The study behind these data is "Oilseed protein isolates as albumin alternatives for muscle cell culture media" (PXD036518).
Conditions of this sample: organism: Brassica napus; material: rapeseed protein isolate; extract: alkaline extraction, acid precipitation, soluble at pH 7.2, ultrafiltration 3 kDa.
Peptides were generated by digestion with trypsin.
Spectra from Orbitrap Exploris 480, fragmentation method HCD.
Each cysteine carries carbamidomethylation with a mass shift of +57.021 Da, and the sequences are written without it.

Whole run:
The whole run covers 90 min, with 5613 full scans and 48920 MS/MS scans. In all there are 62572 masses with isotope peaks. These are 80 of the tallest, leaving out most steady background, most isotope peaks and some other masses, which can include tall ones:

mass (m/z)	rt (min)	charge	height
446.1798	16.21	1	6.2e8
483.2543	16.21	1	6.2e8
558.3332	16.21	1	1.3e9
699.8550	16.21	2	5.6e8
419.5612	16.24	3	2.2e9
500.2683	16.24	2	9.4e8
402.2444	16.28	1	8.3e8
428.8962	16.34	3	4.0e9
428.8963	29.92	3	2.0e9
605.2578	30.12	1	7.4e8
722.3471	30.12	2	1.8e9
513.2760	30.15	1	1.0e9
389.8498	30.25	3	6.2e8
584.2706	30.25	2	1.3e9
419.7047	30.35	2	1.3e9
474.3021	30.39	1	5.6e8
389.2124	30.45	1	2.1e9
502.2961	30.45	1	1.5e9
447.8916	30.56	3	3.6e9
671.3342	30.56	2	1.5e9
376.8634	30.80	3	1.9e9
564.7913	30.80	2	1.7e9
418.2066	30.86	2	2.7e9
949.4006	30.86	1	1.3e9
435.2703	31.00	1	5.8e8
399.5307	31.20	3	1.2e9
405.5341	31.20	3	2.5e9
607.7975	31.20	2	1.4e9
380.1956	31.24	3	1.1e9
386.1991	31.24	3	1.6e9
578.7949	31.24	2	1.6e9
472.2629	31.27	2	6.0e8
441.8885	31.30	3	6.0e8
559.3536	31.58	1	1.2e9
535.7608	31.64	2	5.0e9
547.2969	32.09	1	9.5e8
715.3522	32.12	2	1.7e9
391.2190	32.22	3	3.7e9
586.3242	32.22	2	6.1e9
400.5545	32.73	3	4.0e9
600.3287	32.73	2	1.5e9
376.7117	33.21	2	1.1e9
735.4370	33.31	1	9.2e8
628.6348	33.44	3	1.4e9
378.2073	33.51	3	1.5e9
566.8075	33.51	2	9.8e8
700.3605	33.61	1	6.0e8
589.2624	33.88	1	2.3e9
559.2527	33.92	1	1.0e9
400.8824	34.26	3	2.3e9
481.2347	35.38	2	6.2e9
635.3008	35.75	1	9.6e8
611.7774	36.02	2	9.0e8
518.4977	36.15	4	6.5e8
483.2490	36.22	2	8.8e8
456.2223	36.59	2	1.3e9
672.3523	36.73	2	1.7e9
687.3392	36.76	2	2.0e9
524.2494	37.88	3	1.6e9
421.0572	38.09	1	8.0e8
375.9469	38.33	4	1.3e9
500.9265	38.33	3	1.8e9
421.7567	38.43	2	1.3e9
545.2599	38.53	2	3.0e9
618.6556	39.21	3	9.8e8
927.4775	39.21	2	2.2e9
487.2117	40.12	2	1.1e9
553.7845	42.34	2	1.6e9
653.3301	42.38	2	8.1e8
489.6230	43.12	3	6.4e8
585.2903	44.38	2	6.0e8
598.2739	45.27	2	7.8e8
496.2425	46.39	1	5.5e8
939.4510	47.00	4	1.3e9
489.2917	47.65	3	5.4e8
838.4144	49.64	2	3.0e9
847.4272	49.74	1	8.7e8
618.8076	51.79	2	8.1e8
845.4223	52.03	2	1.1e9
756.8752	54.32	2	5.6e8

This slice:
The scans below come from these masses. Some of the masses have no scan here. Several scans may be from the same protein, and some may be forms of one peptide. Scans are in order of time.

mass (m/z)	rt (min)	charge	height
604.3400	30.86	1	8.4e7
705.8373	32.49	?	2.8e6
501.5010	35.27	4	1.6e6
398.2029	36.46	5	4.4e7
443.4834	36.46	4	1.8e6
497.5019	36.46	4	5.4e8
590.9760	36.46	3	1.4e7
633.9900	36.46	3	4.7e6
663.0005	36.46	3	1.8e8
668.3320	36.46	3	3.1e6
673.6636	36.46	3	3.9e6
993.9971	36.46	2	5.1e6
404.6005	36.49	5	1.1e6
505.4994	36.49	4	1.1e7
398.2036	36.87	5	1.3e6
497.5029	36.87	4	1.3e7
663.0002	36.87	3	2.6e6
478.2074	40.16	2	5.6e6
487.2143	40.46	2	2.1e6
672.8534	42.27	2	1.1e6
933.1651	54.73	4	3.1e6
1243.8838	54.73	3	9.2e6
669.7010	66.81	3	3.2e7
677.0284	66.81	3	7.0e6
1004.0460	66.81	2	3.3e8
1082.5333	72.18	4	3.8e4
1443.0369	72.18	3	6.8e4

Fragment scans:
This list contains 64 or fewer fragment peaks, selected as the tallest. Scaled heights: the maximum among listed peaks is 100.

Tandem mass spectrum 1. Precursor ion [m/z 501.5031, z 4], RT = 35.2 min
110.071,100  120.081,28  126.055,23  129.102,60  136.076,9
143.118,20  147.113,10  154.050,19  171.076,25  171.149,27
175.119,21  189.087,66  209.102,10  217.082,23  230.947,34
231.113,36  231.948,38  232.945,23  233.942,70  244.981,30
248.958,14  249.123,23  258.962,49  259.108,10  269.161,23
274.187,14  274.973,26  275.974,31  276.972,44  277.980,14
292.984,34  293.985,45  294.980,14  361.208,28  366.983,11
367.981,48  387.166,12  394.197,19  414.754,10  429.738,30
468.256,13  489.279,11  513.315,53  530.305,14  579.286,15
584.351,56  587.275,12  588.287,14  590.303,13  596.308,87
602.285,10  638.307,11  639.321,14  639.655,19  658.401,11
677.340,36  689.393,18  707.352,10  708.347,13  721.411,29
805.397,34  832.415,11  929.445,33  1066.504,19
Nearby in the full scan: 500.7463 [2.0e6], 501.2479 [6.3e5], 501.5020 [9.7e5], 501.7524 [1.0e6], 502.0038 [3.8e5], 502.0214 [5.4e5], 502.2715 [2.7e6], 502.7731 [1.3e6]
What each peak is:
H immonium 110.07
y1 175.12
a2 189.09
b2 217.08
y6 2+ 361.21
y7 2+ 429.74
y4 513.32
y9-H2O 2+ 579.29
y5 584.35
y9 2+ 588.29
y15 3+ 596.31
y16 3+ 639.32
y16 3+ 13C 639.66
y6 721.41
Likeliest peptide: SEGGRIEVW[+15.9949]DHHAPQLR (confidence 0.70)
Protein: Cruciferin CRU4 (CRU4, P33522), if the peptide is right

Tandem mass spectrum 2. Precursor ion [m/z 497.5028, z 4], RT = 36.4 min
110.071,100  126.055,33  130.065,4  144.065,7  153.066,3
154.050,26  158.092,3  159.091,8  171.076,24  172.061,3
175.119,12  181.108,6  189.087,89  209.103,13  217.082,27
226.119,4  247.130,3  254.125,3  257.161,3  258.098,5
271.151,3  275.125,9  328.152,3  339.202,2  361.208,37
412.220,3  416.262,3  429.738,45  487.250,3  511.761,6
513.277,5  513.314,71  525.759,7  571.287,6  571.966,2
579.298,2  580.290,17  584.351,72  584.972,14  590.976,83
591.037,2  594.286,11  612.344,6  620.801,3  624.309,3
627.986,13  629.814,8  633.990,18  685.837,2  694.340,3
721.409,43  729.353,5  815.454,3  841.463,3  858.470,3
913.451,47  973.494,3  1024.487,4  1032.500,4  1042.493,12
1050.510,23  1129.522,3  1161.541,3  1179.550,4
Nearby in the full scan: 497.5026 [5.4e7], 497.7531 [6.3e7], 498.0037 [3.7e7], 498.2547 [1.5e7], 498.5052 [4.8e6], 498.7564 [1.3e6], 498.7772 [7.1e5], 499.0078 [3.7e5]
What each peak is:
H immonium 110.07
y1-NH3 158.09
W immonium 159.09
y1 175.12
internal HA-CO 181.11
a2 189.09
internal HA 209.10
b2 217.08
internal PQ 226.12
internal HH-CO 247.13
y4 2+ 257.16
internal GGR 271.15
internal HH 275.13
internal PQL 339.20
y6 2+ 361.21
y3 416.26
y7 2+ 429.74
y8 2+ 487.25
y4 513.31
y9-H2O 2+ 571.29
y14 3+ 571.97
y9 2+ 580.29
y5 584.35
y15 3+ 590.98
y16 3+ 633.99
y11-NH3 2+ 685.84
y11 2+ 694.34
y6 721.41
b7 729.35
y7 858.47
y8 973.49
b10 1129.52
Likeliest peptide: SEGGRIEVWDHHAPQLR (confidence 0.99)
Protein: Cruciferin CRU4 (CRU4, P33522)

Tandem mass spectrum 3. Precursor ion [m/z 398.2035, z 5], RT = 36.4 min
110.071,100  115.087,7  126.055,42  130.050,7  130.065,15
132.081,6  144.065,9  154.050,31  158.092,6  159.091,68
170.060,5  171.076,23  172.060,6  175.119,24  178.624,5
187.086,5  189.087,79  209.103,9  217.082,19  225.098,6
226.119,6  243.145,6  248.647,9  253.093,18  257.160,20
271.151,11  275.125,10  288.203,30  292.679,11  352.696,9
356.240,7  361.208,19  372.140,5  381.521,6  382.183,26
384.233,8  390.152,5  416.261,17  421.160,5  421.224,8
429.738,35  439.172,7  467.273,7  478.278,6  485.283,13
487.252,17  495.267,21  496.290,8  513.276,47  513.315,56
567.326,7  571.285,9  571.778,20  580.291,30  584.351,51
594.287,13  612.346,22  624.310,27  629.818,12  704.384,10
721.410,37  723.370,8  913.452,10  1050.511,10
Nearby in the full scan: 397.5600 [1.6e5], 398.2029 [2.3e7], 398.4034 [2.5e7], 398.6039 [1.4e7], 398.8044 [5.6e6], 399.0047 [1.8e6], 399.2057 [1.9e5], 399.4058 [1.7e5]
Same neutral mass as scan 2, in a different charge state and at about the same time. Recurring here: scan 2's y4, y4 2+, y5, y6, y6 2+, y7 2+, y8 2+ and y9 2+.
What each peak is:
H immonium 110.07
y1-NH3 158.09
W immonium 159.09
y1 175.12
a2 189.09
internal HA 209.10
b2 217.08
internal DH-CO 225.10
internal PQ 226.12
y4-NH3 2+ 248.65
internal DH 253.09
y4 2+ 257.16
internal GGR 271.15
internal HH 275.13
y2 288.20
y5 2+ 292.68
y6-NH3 2+ 352.70
y6 2+ 361.21
internal GGRI 384.23
internal DHH 390.15
y3 416.26
y7-NH3 2+ 421.22
y7 2+ 429.74
internal WDH 439.17
y8 2+ 487.25
y4-NH3 496.29
y4 513.32
y5-NH3 567.33
y9-H2O 2+ 571.29
y9-NH3 2+ 571.78
y9 2+ 580.29
y5 584.35
y6-NH3 704.38
y6 721.41
Likeliest peptide: SEGGRIEVWDHHAPQLR (confidence 0.99)
Protein: Cruciferin CRU4 (CRU4, P33522)

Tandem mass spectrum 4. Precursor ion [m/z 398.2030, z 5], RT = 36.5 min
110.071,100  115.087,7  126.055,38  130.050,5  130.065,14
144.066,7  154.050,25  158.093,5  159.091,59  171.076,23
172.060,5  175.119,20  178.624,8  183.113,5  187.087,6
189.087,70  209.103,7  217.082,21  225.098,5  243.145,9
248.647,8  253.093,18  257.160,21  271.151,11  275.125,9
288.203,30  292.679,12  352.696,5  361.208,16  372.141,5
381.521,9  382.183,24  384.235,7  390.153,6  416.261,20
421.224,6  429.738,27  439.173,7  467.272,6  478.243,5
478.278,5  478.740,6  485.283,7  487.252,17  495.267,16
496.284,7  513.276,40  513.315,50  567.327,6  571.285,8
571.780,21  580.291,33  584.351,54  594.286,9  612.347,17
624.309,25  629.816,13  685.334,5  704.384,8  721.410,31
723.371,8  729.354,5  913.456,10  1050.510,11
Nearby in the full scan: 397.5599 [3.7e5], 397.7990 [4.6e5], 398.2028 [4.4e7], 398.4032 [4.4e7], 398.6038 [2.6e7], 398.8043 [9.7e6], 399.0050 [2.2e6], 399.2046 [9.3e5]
The same precursor as scan 3 and at about the same time. Shared peaks include that scan's y4 2+, y5, y5 2+, y6, y6 2+, y7 2+, y8 2+ and y9 2+.
What each peak is:
H immonium 110.07
y1-NH3 158.09
W immonium 159.09
y1 175.12
a2 189.09
internal HA 209.10
b2 217.08
internal DH-CO 225.10
y4-NH3 2+ 248.65
internal DH 253.09
y4 2+ 257.16
internal GGR 271.15
internal HH 275.13
y2 288.20
y5 2+ 292.68
y6-NH3 2+ 352.70
y6 2+ 361.21
internal GGRI 384.24
internal DHH 390.15
y3 416.26
y7-NH3 2+ 421.22
y7 2+ 429.74
internal WDH 439.17
y8-H2O 2+ 478.24
y8-NH3 2+ 478.74
y8 2+ 487.25
y4-NH3 496.28
y4 513.32
y5-NH3 567.33
y9-H2O 2+ 571.29
y9-NH3 2+ 571.78
y9 2+ 580.29
y5 584.35
y6-NH3 704.38
y6 721.41
b7 729.35
Likeliest peptide: SEGGRIEVWDHHAPQLR (confidence 0.99)
Protein: Cruciferin CRU4 (CRU4, P33522)

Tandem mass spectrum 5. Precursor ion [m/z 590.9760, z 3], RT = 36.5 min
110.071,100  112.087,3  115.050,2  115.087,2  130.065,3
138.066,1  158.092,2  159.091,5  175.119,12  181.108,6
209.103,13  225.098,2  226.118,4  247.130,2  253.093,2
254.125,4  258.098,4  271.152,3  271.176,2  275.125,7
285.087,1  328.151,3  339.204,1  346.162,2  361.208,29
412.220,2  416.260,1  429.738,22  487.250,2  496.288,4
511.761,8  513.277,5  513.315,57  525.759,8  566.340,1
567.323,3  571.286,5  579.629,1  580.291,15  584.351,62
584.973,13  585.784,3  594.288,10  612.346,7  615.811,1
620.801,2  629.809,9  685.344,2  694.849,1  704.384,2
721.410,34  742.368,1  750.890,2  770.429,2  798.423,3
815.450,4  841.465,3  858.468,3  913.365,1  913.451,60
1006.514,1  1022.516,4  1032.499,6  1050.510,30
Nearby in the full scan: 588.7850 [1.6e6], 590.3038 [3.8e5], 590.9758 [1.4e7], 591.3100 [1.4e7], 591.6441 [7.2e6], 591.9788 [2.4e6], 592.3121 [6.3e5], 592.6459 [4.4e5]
Against scan 4, this peptide measures about 216.07 Da lighter. The two peak together, so the shorter may have broken off the longer in the ion source. The peaks in common include scan 4's y3, y4, y5, y6, y6 2+, y7 2+, y8 2+ and y9 2+. Moved by the same mass: that scan's b7 to 513.28 (b5 here).
What each peak is:
H immonium 110.07
R-NH3 immonium 112.09
b2 115.05
y1-NH3 158.09
W immonium 159.09
y1 175.12
internal HA-CO 181.11
internal HA 209.10
internal DH-CO 225.10
internal PQ 226.12
internal HH-CO 247.13
internal DH 253.09
b3-NH3 254.13
b3 271.15
y2-NH3 271.18
internal HH 275.13
internal PQL 339.20
internal HHA 346.16
y6 2+ 361.21
y3 416.26
y7 2+ 429.74
y8 2+ 487.25
y4-NH3 496.29
b5 513.28
y4 513.32
b9 2+ 525.76
y5-NH3 567.32
y9-H2O 2+ 571.29
y9 2+ 580.29
y5 584.35
precursor-H2O 3+ 584.97
b10 2+ 594.29
b6 612.35
b11-H2O 2+ 620.80
b11 2+ 629.81
y11-H2O 2+ 685.34
y6-NH3 704.38
y6 721.41
b13 2+ 742.37
y12 2+ 750.89
a7 770.43
b7 798.42
y7 858.47
b8 913.45
a9 1022.52
b9-H2O 1032.50
b9 1050.51
Likeliest peptide: GGRIEVWDHHAPQLR (confidence 0.99)
Protein: Cruciferin CRU4 (CRU4, P33522)

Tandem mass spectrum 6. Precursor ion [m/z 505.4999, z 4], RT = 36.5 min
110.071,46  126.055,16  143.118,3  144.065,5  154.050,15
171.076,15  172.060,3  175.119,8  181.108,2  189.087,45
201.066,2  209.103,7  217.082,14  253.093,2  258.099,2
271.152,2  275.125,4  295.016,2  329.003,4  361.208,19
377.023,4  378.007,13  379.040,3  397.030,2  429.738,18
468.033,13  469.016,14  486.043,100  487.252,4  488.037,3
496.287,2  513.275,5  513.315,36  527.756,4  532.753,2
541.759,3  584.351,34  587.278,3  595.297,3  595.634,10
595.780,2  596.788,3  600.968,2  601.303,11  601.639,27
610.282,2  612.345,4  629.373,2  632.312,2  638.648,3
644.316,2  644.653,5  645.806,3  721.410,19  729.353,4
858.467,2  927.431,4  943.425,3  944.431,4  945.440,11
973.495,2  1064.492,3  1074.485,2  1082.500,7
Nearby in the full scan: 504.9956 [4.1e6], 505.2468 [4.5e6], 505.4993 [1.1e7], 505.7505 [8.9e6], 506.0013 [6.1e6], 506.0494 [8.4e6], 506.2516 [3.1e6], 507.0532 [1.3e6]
Against scan 2, the neutral mass is about 31.99 Da heavier. Shared peaks include that scan's y4, y5, y6, y6 2+, y7, y7 2+, y8 and y8 2+. Shifted by that mass, divided by the ion's charge: that scan's y15 3+ to 601.64, y16 3+ to 644.65.
What each peak is:
H immonium 110.07
y1 175.12
internal HA-CO 181.11
a2 189.09
internal HA 209.10
b2 217.08
internal DH 253.09
internal GGR 271.15
internal HH 275.13
y6 2+ 361.21
y7 2+ 429.74
y8 2+ 487.25
y4-NH3 496.29
y4 513.32
y5 584.35
y9-H2O 2+ 587.28
y15 3+ 601.64
y16 3+ 644.65
y6 721.41
b7 729.35
y7 858.47
y8 973.50
Likeliest peptide: SEGGRIEVW[+31.9898]DHHAPQLR (confidence 0.85)
Protein: Cruciferin CRU4 (CRU4, P33522)

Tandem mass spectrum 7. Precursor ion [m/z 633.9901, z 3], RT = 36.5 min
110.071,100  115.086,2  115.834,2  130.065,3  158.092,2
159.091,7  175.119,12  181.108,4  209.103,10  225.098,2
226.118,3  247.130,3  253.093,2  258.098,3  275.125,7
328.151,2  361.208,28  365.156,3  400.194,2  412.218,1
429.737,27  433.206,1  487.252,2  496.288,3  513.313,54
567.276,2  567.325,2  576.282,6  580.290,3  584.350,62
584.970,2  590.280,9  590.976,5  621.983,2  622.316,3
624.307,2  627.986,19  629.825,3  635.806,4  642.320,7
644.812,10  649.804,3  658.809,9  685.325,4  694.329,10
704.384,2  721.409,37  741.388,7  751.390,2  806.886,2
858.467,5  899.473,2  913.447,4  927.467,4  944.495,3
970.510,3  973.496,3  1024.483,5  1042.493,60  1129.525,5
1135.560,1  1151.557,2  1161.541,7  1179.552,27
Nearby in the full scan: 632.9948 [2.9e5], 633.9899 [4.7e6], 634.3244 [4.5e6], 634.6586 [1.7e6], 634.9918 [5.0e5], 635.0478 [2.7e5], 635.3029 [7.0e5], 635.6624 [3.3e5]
Compared with scan 4, this peptide measures about 87.03 Da lighter. The two peak together, so the shorter may have broken off the longer in the ion source. Recurring here: scan 4's y1, y4, y5, y6, y6 2+, y7 2+, y8 2+ and y9 2+. Moved by the same mass: scan 4's b7 to 642.32 (b6 here).
What each peak is:
H immonium 110.07
y1-NH3 158.09
W immonium 159.09
y1 175.12
internal HA-CO 181.11
internal HA 209.10
internal DH-CO 225.10
internal PQ 226.12
internal HH-CO 247.13
internal DH 253.09
internal HH 275.13
y6 2+ 361.21
b4 400.19
y7 2+ 429.74
y8 2+ 487.25
y4-NH3 496.29
y4 513.31
y5-NH3 567.33
y9 2+ 580.29
y5 584.35
b10 2+ 590.28
y15 3+ 590.98
b6-H2O 624.31
precursor-H2O 3+ 627.99
y10 2+ 629.83
b6 642.32
b11-H2O 2+ 649.80
b11 2+ 658.81
b12-H2O 2+ 685.33
b12 2+ 694.33
y6-NH3 704.38
y6 721.41
b7 741.39
b14 2+ 806.89
y7 858.47
a8 899.47
b8 927.47
y8 973.50
b9-H2O 1024.48
b9 1042.49
a10 1151.56
b10-H2O 1161.54
b10 1179.55
Likeliest peptide: EGGRIEVWDHHAPQLR (confidence 0.99)
Protein: Cruciferin CRU4 (CRU4, P33522)

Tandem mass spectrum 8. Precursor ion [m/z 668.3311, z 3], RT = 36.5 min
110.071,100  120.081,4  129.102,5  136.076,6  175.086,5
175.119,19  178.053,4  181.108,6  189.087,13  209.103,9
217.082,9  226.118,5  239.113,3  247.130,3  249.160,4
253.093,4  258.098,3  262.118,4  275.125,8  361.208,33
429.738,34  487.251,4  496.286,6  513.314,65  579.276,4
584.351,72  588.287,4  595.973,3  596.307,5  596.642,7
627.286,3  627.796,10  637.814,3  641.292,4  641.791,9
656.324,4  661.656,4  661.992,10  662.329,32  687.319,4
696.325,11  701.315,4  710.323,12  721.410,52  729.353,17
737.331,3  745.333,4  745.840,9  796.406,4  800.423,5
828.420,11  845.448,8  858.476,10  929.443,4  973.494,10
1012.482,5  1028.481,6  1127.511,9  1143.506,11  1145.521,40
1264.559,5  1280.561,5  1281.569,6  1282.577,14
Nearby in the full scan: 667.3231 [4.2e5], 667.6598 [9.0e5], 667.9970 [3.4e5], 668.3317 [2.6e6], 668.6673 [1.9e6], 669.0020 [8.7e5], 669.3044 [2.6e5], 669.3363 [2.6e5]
Compared with scan 2, the neutral mass is about 15.99 Da heavier. Shared peaks include that scan's y4, y5, y6, y6 2+, y7, y7 2+, y8 and y8 2+. Shifted by that mass, divided by the ion's charge: that scan's b10 to 1145.52, y9 2+ to 588.29, y15 3+ to 596.31.
What each peak is:
H immonium 110.07
y1 175.12
internal HA-CO 181.11
a2 189.09
internal HA 209.10
b2 217.08
internal PQ 226.12
internal HH-CO 247.13
internal DH 253.09
internal HH 275.13
y6 2+ 361.21
y7 2+ 429.74
y8 2+ 487.25
y4-NH3 496.29
y4 513.31
y5 584.35
y9 2+ 588.29
y15 3+ 596.31
y15 3+ 13C 596.64
b11 2+ 641.79
precursor-H2O 3+ 662.33
b12-H2O 2+ 701.32
b12 2+ 710.32
y6 721.41
b7 729.35
b13-NH3 2+ 737.33
b13 2+ 745.84
a8 800.42
b8 828.42
y7 858.48
y8 973.49
b9-H2O 1012.48
b10-H2O 1127.51
b10 1145.52
b11-H2O 1264.56
b11 1282.58
Likeliest peptide: SEGGRIEVW[+15.9949]DHHAPQLR (confidence 0.90)
Protein: Cruciferin CRU4 (CRU4, P33522)

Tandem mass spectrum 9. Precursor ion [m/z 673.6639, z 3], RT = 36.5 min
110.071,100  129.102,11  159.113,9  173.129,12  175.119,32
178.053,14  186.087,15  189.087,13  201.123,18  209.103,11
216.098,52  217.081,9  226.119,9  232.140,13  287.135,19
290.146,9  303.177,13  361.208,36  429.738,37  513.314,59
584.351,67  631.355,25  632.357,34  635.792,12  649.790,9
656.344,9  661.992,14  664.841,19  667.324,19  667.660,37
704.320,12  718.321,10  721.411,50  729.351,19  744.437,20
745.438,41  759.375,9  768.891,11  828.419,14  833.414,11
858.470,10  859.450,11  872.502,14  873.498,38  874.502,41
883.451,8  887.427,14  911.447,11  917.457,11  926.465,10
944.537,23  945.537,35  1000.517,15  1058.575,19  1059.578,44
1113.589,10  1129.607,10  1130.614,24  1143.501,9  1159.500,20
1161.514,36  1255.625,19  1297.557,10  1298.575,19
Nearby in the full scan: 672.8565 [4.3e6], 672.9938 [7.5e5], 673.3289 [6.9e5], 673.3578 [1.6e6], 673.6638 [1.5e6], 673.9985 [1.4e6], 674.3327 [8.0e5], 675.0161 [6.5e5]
Same neutral mass as scan 6, in a different charge state and at about the same time. Shared peaks include that scan's b7, y1, y4, y5, y6, y6 2+, y7 and y7 2+.
What each peak is:
H immonium 110.07
y1 175.12
a2 189.09
internal HA 209.10
b2 217.08
internal PQ 226.12
y6 2+ 361.21
y7 2+ 429.74
y4 513.31
y5 584.35
b11 2+ 649.79
precursor-H2O 3+ 667.66
b12 2+ 718.32
y6 721.41
b7 729.35
b8 828.42
y7 858.47
b10-H2O 1143.50
b10 1161.51
b11 1298.58
Likeliest peptide: SEGGRIEVW[+31.9898]DHHAPQLR (confidence 0.90)
Protein: Cruciferin CRU4 (CRU4, P33522)

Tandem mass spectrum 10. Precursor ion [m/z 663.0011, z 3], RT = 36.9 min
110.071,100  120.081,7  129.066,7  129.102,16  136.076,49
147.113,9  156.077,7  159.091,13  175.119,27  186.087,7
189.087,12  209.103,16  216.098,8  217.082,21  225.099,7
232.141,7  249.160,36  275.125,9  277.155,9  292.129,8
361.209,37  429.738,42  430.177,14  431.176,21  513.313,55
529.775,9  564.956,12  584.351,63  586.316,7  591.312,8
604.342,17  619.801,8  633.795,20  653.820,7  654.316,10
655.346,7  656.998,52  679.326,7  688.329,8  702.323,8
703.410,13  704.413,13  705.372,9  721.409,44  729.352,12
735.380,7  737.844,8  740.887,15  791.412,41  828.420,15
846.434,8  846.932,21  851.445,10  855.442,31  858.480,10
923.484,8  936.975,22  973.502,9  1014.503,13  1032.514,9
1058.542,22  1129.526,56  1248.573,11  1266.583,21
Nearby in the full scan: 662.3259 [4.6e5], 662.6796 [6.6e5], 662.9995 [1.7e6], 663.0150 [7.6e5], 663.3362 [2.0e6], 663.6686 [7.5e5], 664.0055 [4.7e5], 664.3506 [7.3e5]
The same neutral mass as scan 3, in a different charge state and at about the same time. Shared peaks include scan 3's b2, y1, y4, y5, y6, y6 2+ and y7 2+.
What each peak is:
H immonium 110.07
W immonium 159.09
y1 175.12
a2 189.09
internal HA 209.10
b2 217.08
internal HH 275.13
y6 2+ 361.21
y7 2+ 429.74
y4 513.31
y5 584.35
b11 2+ 633.80
precursor-H2O 3+ 657.00
b12 2+ 702.32
y6 721.41
b7 729.35
b13 2+ 737.84
b8 828.42
y8 973.50
b9 1014.50
b10 1129.53
b11-H2O 1248.57
b11 1266.58
Likeliest peptide: SEGGRIEVWDHHAPQLR (confidence 0.99)
Protein: Cruciferin CRU4 (CRU4, P33522)

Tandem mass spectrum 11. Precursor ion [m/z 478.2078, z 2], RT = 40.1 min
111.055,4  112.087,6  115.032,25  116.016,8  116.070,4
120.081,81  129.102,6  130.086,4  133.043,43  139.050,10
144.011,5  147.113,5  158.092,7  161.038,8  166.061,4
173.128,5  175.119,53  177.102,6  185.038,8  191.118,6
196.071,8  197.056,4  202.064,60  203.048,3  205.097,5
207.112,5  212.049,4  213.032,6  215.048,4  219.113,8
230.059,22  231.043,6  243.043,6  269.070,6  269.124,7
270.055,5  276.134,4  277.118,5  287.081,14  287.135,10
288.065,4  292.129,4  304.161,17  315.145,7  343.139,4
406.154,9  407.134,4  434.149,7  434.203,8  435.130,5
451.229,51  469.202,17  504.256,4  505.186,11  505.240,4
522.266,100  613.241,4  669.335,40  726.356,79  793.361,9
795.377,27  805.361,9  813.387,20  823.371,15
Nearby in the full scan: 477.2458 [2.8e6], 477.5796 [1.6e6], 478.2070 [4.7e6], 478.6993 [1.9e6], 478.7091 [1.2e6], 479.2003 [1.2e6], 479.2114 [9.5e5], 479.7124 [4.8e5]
What each peak is:
R-NH3 immonium 112.09
F immonium 120.08
a1 133.04
y1-NH3 158.09
y1 175.12
internal GF-CO 177.10
internal FA-CO 191.12
a2 202.06
internal GF 205.10
b2-H2O 212.05
internal FA 219.11
b2 230.06
b3-H2O 269.07
internal GFA 276.13
internal FE 277.12
b3 287.08
y2-NH3 287.14
y2 304.16
a4 406.15
b4 434.15
y3-NH3 434.20
y3 451.23
precursor-H2O 2+ 469.20
y4-H2O 504.26
b5 505.19
y4-NH3 505.24
y4 522.27
y5 669.34
y6 726.36
y7 795.38
Likeliest peptide: CS[-18.0106]GFAFER (confidence 0.90)
Protein: Cruciferin CRU4 (CRU4, P33522)

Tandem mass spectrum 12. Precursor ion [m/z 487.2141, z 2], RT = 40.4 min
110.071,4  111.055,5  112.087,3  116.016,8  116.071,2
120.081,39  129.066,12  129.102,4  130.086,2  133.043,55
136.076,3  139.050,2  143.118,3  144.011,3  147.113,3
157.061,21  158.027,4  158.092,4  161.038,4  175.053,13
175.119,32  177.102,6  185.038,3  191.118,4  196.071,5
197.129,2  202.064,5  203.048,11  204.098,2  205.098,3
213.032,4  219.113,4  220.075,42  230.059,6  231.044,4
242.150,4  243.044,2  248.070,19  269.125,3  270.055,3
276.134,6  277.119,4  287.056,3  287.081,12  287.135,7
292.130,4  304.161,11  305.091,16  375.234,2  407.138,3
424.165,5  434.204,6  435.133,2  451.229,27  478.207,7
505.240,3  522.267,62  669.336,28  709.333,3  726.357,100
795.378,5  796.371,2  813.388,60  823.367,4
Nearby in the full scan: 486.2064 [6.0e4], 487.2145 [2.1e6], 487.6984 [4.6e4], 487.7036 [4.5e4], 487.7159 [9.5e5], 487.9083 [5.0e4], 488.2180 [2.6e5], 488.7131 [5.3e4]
Relative to scan 11, the neutral mass is about 18.01 Da heavier. Shared peaks include that scan's y1, y2, y3, y4, y5 and y6. Moved by the same mass: scan 11's b2 to 248.07, b3 to 305.09, y7 to 813.39.
What each peak is:
R-NH3 immonium 112.09
F immonium 120.08
a1 133.04
y1-NH3 158.09
y1 175.12
internal GF-CO 177.10
internal FA-CO 191.12
internal GF 205.10
internal FA 219.11
a2 220.08
b2-H2O 230.06
b2 248.07
internal GFA 276.13
internal FE 277.12
b3-H2O 287.08
y2-NH3 287.14
internal SGF 292.13
y2 304.16
b3 305.09
y3-NH3 434.20
y3 451.23
precursor-H2O 2+ 478.21
y4-NH3 505.24
y4 522.27
y5 669.34
y6-NH3 709.33
y6 726.36
y7-H2O 795.38
y7 813.39
Likeliest peptide: CSGFAFER (confidence 0.99)
Protein: Cruciferin CRU4 (CRU4, P33522)

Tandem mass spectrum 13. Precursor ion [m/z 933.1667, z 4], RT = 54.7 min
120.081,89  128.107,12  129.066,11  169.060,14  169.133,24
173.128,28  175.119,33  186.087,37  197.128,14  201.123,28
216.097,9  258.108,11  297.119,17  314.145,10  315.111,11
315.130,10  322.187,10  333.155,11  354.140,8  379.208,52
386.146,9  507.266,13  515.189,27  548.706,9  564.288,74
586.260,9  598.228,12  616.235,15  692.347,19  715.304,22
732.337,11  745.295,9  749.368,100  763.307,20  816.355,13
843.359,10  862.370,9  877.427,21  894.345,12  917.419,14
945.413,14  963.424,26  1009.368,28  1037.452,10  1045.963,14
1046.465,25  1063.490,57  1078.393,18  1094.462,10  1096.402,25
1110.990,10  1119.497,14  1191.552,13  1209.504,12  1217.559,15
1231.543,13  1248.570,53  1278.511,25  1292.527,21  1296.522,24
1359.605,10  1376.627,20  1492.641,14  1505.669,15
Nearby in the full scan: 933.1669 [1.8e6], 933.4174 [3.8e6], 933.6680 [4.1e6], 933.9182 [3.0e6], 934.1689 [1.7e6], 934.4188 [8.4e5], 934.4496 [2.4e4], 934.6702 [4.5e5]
What each peak is:
F immonium 120.08
internal PV-CO 169.13
a2 173.13
y1 175.12
internal GQ 186.09
internal PV 197.13
b2 201.12
internal QS 216.10
internal QE 258.11
internal EQG-H2O 297.12
internal QGQ 314.15
internal PGC 315.11
internal EQG 315.13
y2 322.19
internal FGQ 333.16
y3 379.21
internal PGCA 386.15
y4 507.27
internal PGCAE 515.19
y5 564.29
b6 586.26
internal PGCAET 616.24
y6 692.35
b7 715.30
y7-NH3 732.34
y7 749.37
b8 816.36
y8 877.43
y9-NH3 917.42
b9-H2O 945.41
b9 963.42
y20-NH3 2+ 1037.45
y20 2+ 1045.96
y10-NH3 1046.47
y10 1063.49
b10 1094.46
y21-NH3 2+ 1110.99
y21 2+ 1119.50
y11 1191.55
y23 2+ 1217.56
y12-NH3 1231.54
y12 1248.57
b12-H2O 1278.51
b12 1296.52
y13-NH3 1359.61
y13 1376.63
b14 1492.64
y14 1505.67
Likeliest peptide: VTPGCAETFMDSPVFGQGQSQEQGQEGQGQGQGFR (confidence 0.99)
Protein: a variant or close relative of Cruciferin CRU4 (CRU4, P33522)

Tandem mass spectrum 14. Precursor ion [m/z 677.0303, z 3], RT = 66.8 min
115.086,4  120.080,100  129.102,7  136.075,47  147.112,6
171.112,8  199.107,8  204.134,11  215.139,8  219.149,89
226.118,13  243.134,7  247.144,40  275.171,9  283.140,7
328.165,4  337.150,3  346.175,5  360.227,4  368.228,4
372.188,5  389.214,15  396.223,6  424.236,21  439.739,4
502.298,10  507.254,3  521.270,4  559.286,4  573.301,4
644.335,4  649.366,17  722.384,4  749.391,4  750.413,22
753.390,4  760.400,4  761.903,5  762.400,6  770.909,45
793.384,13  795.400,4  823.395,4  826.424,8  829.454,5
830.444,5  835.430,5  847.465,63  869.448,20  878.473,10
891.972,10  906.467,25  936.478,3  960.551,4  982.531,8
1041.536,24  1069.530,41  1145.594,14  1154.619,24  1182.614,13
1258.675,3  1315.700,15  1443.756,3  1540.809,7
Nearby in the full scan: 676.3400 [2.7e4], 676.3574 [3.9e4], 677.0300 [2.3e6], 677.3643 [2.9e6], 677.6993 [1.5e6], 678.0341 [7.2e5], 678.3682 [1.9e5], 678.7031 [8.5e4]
What each peak is: nothing assigned
Likeliest peptide: unknown

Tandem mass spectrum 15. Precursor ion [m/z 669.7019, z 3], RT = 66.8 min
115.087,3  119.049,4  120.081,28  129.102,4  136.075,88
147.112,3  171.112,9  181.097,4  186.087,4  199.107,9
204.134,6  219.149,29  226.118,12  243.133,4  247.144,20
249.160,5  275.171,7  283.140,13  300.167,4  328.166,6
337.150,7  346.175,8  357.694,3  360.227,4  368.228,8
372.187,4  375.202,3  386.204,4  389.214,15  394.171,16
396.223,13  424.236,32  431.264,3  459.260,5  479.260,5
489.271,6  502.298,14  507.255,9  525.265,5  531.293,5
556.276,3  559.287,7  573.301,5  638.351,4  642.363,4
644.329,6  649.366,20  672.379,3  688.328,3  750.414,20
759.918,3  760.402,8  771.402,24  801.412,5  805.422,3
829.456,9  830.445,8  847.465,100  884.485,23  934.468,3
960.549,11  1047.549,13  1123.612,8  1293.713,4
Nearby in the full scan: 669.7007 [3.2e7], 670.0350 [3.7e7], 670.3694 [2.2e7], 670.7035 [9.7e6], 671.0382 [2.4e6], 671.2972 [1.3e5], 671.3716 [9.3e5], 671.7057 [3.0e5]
What each peak is:
F immonium 120.08
y1-H2O 129.10
Y immonium 136.08
y1 147.11
internal GL 171.11
internal PT-H2O 181.10
internal QG 186.09
internal PT 199.11
y2 204.13
a2 219.15
internal PQ 226.12
internal IE 243.13
b2 247.14
y3 275.17
internal PQG 283.14
internal PTF-H2O 328.17
internal PTF 346.18
b3 360.23
y4-NH3 372.19
internal FLN 375.20
y4 389.21
internal PQGL 396.22
y8 2+ 424.24
internal LPTF 459.26
b4 489.27
y5 502.30
internal PQGLY 559.29
internal PTFLN 573.30
y12-H2O 2+ 638.35
y6 649.37
y7 750.41
y14 2+ 759.92
b7 771.40
y8-H2O 829.46
y8-NH3 830.45
y8 847.47
b8 884.49
y9 960.55
b9 1047.55
y10 1123.61
y12 1293.71
Likeliest peptide: FVIEPQGLYLPTFLNAGK (confidence 0.99)
Protein: Cruciferin CRU4 (CRU4, P33522)

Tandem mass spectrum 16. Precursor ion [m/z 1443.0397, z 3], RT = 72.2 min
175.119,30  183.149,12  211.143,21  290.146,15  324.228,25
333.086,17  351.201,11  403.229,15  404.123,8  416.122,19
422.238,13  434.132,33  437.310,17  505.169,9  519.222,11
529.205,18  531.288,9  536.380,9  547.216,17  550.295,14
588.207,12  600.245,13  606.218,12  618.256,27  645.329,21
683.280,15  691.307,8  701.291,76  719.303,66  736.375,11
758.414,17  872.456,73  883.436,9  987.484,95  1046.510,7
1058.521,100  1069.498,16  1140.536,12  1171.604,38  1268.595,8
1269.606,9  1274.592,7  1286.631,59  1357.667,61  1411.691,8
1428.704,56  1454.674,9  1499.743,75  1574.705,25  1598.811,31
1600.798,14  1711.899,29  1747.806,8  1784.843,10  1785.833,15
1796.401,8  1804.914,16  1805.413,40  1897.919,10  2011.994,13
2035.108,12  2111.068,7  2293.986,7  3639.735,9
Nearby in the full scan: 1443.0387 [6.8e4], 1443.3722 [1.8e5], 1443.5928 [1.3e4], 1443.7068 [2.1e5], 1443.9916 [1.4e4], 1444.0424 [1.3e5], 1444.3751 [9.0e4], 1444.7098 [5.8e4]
What each peak is:
y1 175.12
internal PL-CO 183.15
internal PL 211.14
y2 290.15
internal PLI 324.23
b3 333.09
internal PPGV 351.20
y3 403.23
b4-H2O 416.12
internal PPGVA 422.24
b4 434.13
internal PLIL 437.31
a5 519.22
b5-H2O 529.21
y4 531.29
internal PLILV 536.38
b5 547.22
internal PPGVAQ 550.30
b6-H2O 600.25
b6 618.26
y5 645.33
a7 691.31
b7-H2O 701.29
b7 719.30
y6 758.41
y7 872.46
y8 987.48
y9 1058.52
b11 1069.50
b12 1140.54
y10 1171.60
b13 1268.60
y11-NH3 1269.61
y11 1286.63
y12 1357.67
y13-NH3 1411.69
y13 1428.70
b14 1454.67
y14 1499.74
y15 1598.81
y16 1711.90
y33-NH3 2+ 1796.40
y33 2+ 1804.91
y33 2+ 13C 1805.41
y19 2035.11
Likeliest peptide: CGDTIATPPGVAQWFYNNGNEPLILVAAADIAN[+0.9840]NLNQLDR (confidence 0.98)
Protein: a variant or close relative of Cruciferin CRU4 (CRU4, P33522)

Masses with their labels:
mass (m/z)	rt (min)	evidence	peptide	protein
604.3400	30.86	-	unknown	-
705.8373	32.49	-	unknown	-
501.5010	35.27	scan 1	SEGGRIEVW[+15.9949]DHHAPQLR (uncertain)	CRU4, if the peptide is right
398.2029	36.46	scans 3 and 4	SEGGRIEVWDHHAPQLR	CRU4
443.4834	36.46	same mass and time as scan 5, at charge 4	GGRIEVWDHHAPQLR	CRU4
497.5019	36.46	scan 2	SEGGRIEVWDHHAPQLR	CRU4
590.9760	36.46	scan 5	GGRIEVWDHHAPQLR	CRU4
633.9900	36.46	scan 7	EGGRIEVWDHHAPQLR	CRU4
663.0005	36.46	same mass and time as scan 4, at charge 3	SEGGRIEVWDHHAPQLR	CRU4
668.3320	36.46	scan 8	SEGGRIEVW[+15.9949]DHHAPQLR	CRU4
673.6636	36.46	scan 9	SEGGRIEVW[+31.9898]DHHAPQLR	CRU4
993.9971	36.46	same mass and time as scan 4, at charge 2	SEGGRIEVWDHHAPQLR	CRU4
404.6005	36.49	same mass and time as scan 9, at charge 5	SEGGRIEVW[+31.9898]DHHAPQLR	CRU4
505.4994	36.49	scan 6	SEGGRIEVW[+31.9898]DHHAPQLR	CRU4
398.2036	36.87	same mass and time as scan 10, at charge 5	SEGGRIEVWDHHAPQLR	CRU4
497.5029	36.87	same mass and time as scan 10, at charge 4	SEGGRIEVWDHHAPQLR	CRU4
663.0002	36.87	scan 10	SEGGRIEVWDHHAPQLR	CRU4
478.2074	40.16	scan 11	CS[-18.0106]GFAFER	CRU4
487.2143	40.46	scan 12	CSGFAFER	CRU4
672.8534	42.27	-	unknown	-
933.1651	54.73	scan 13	VTPGCAETFMDSPVFGQGQSQEQGQEGQGQGQGFR	a variant or close relative of CRU4
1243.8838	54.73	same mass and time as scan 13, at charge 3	VTPGCAETFMDSPVFGQGQSQEQGQEGQGQGQGFR	a variant or close relative of CRU4
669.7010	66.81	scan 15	FVIEPQGLYLPTFLNAGK	CRU4
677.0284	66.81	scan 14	unknown	-
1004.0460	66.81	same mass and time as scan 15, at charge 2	FVIEPQGLYLPTFLNAGK	CRU4
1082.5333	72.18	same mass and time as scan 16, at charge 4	CGDTIATPPGVAQWFYNNGNEPLILVAAADIAN[+0.9840]NLNQLDR	a variant or close relative of CRU4
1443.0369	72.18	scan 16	CGDTIATPPGVAQWFYNNGNEPLILVAAADIAN[+0.9840]NLNQLDR	a variant or close relative of CRU4

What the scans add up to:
- Scans 2, 3, 4, 5, 6, 7, 8, 9, 10, 11, 12, 13, 15 and 16: 7 peptides of Cruciferin CRU4 (CRU4, P33522) or of its close relatives. Scan 1 may belong here too.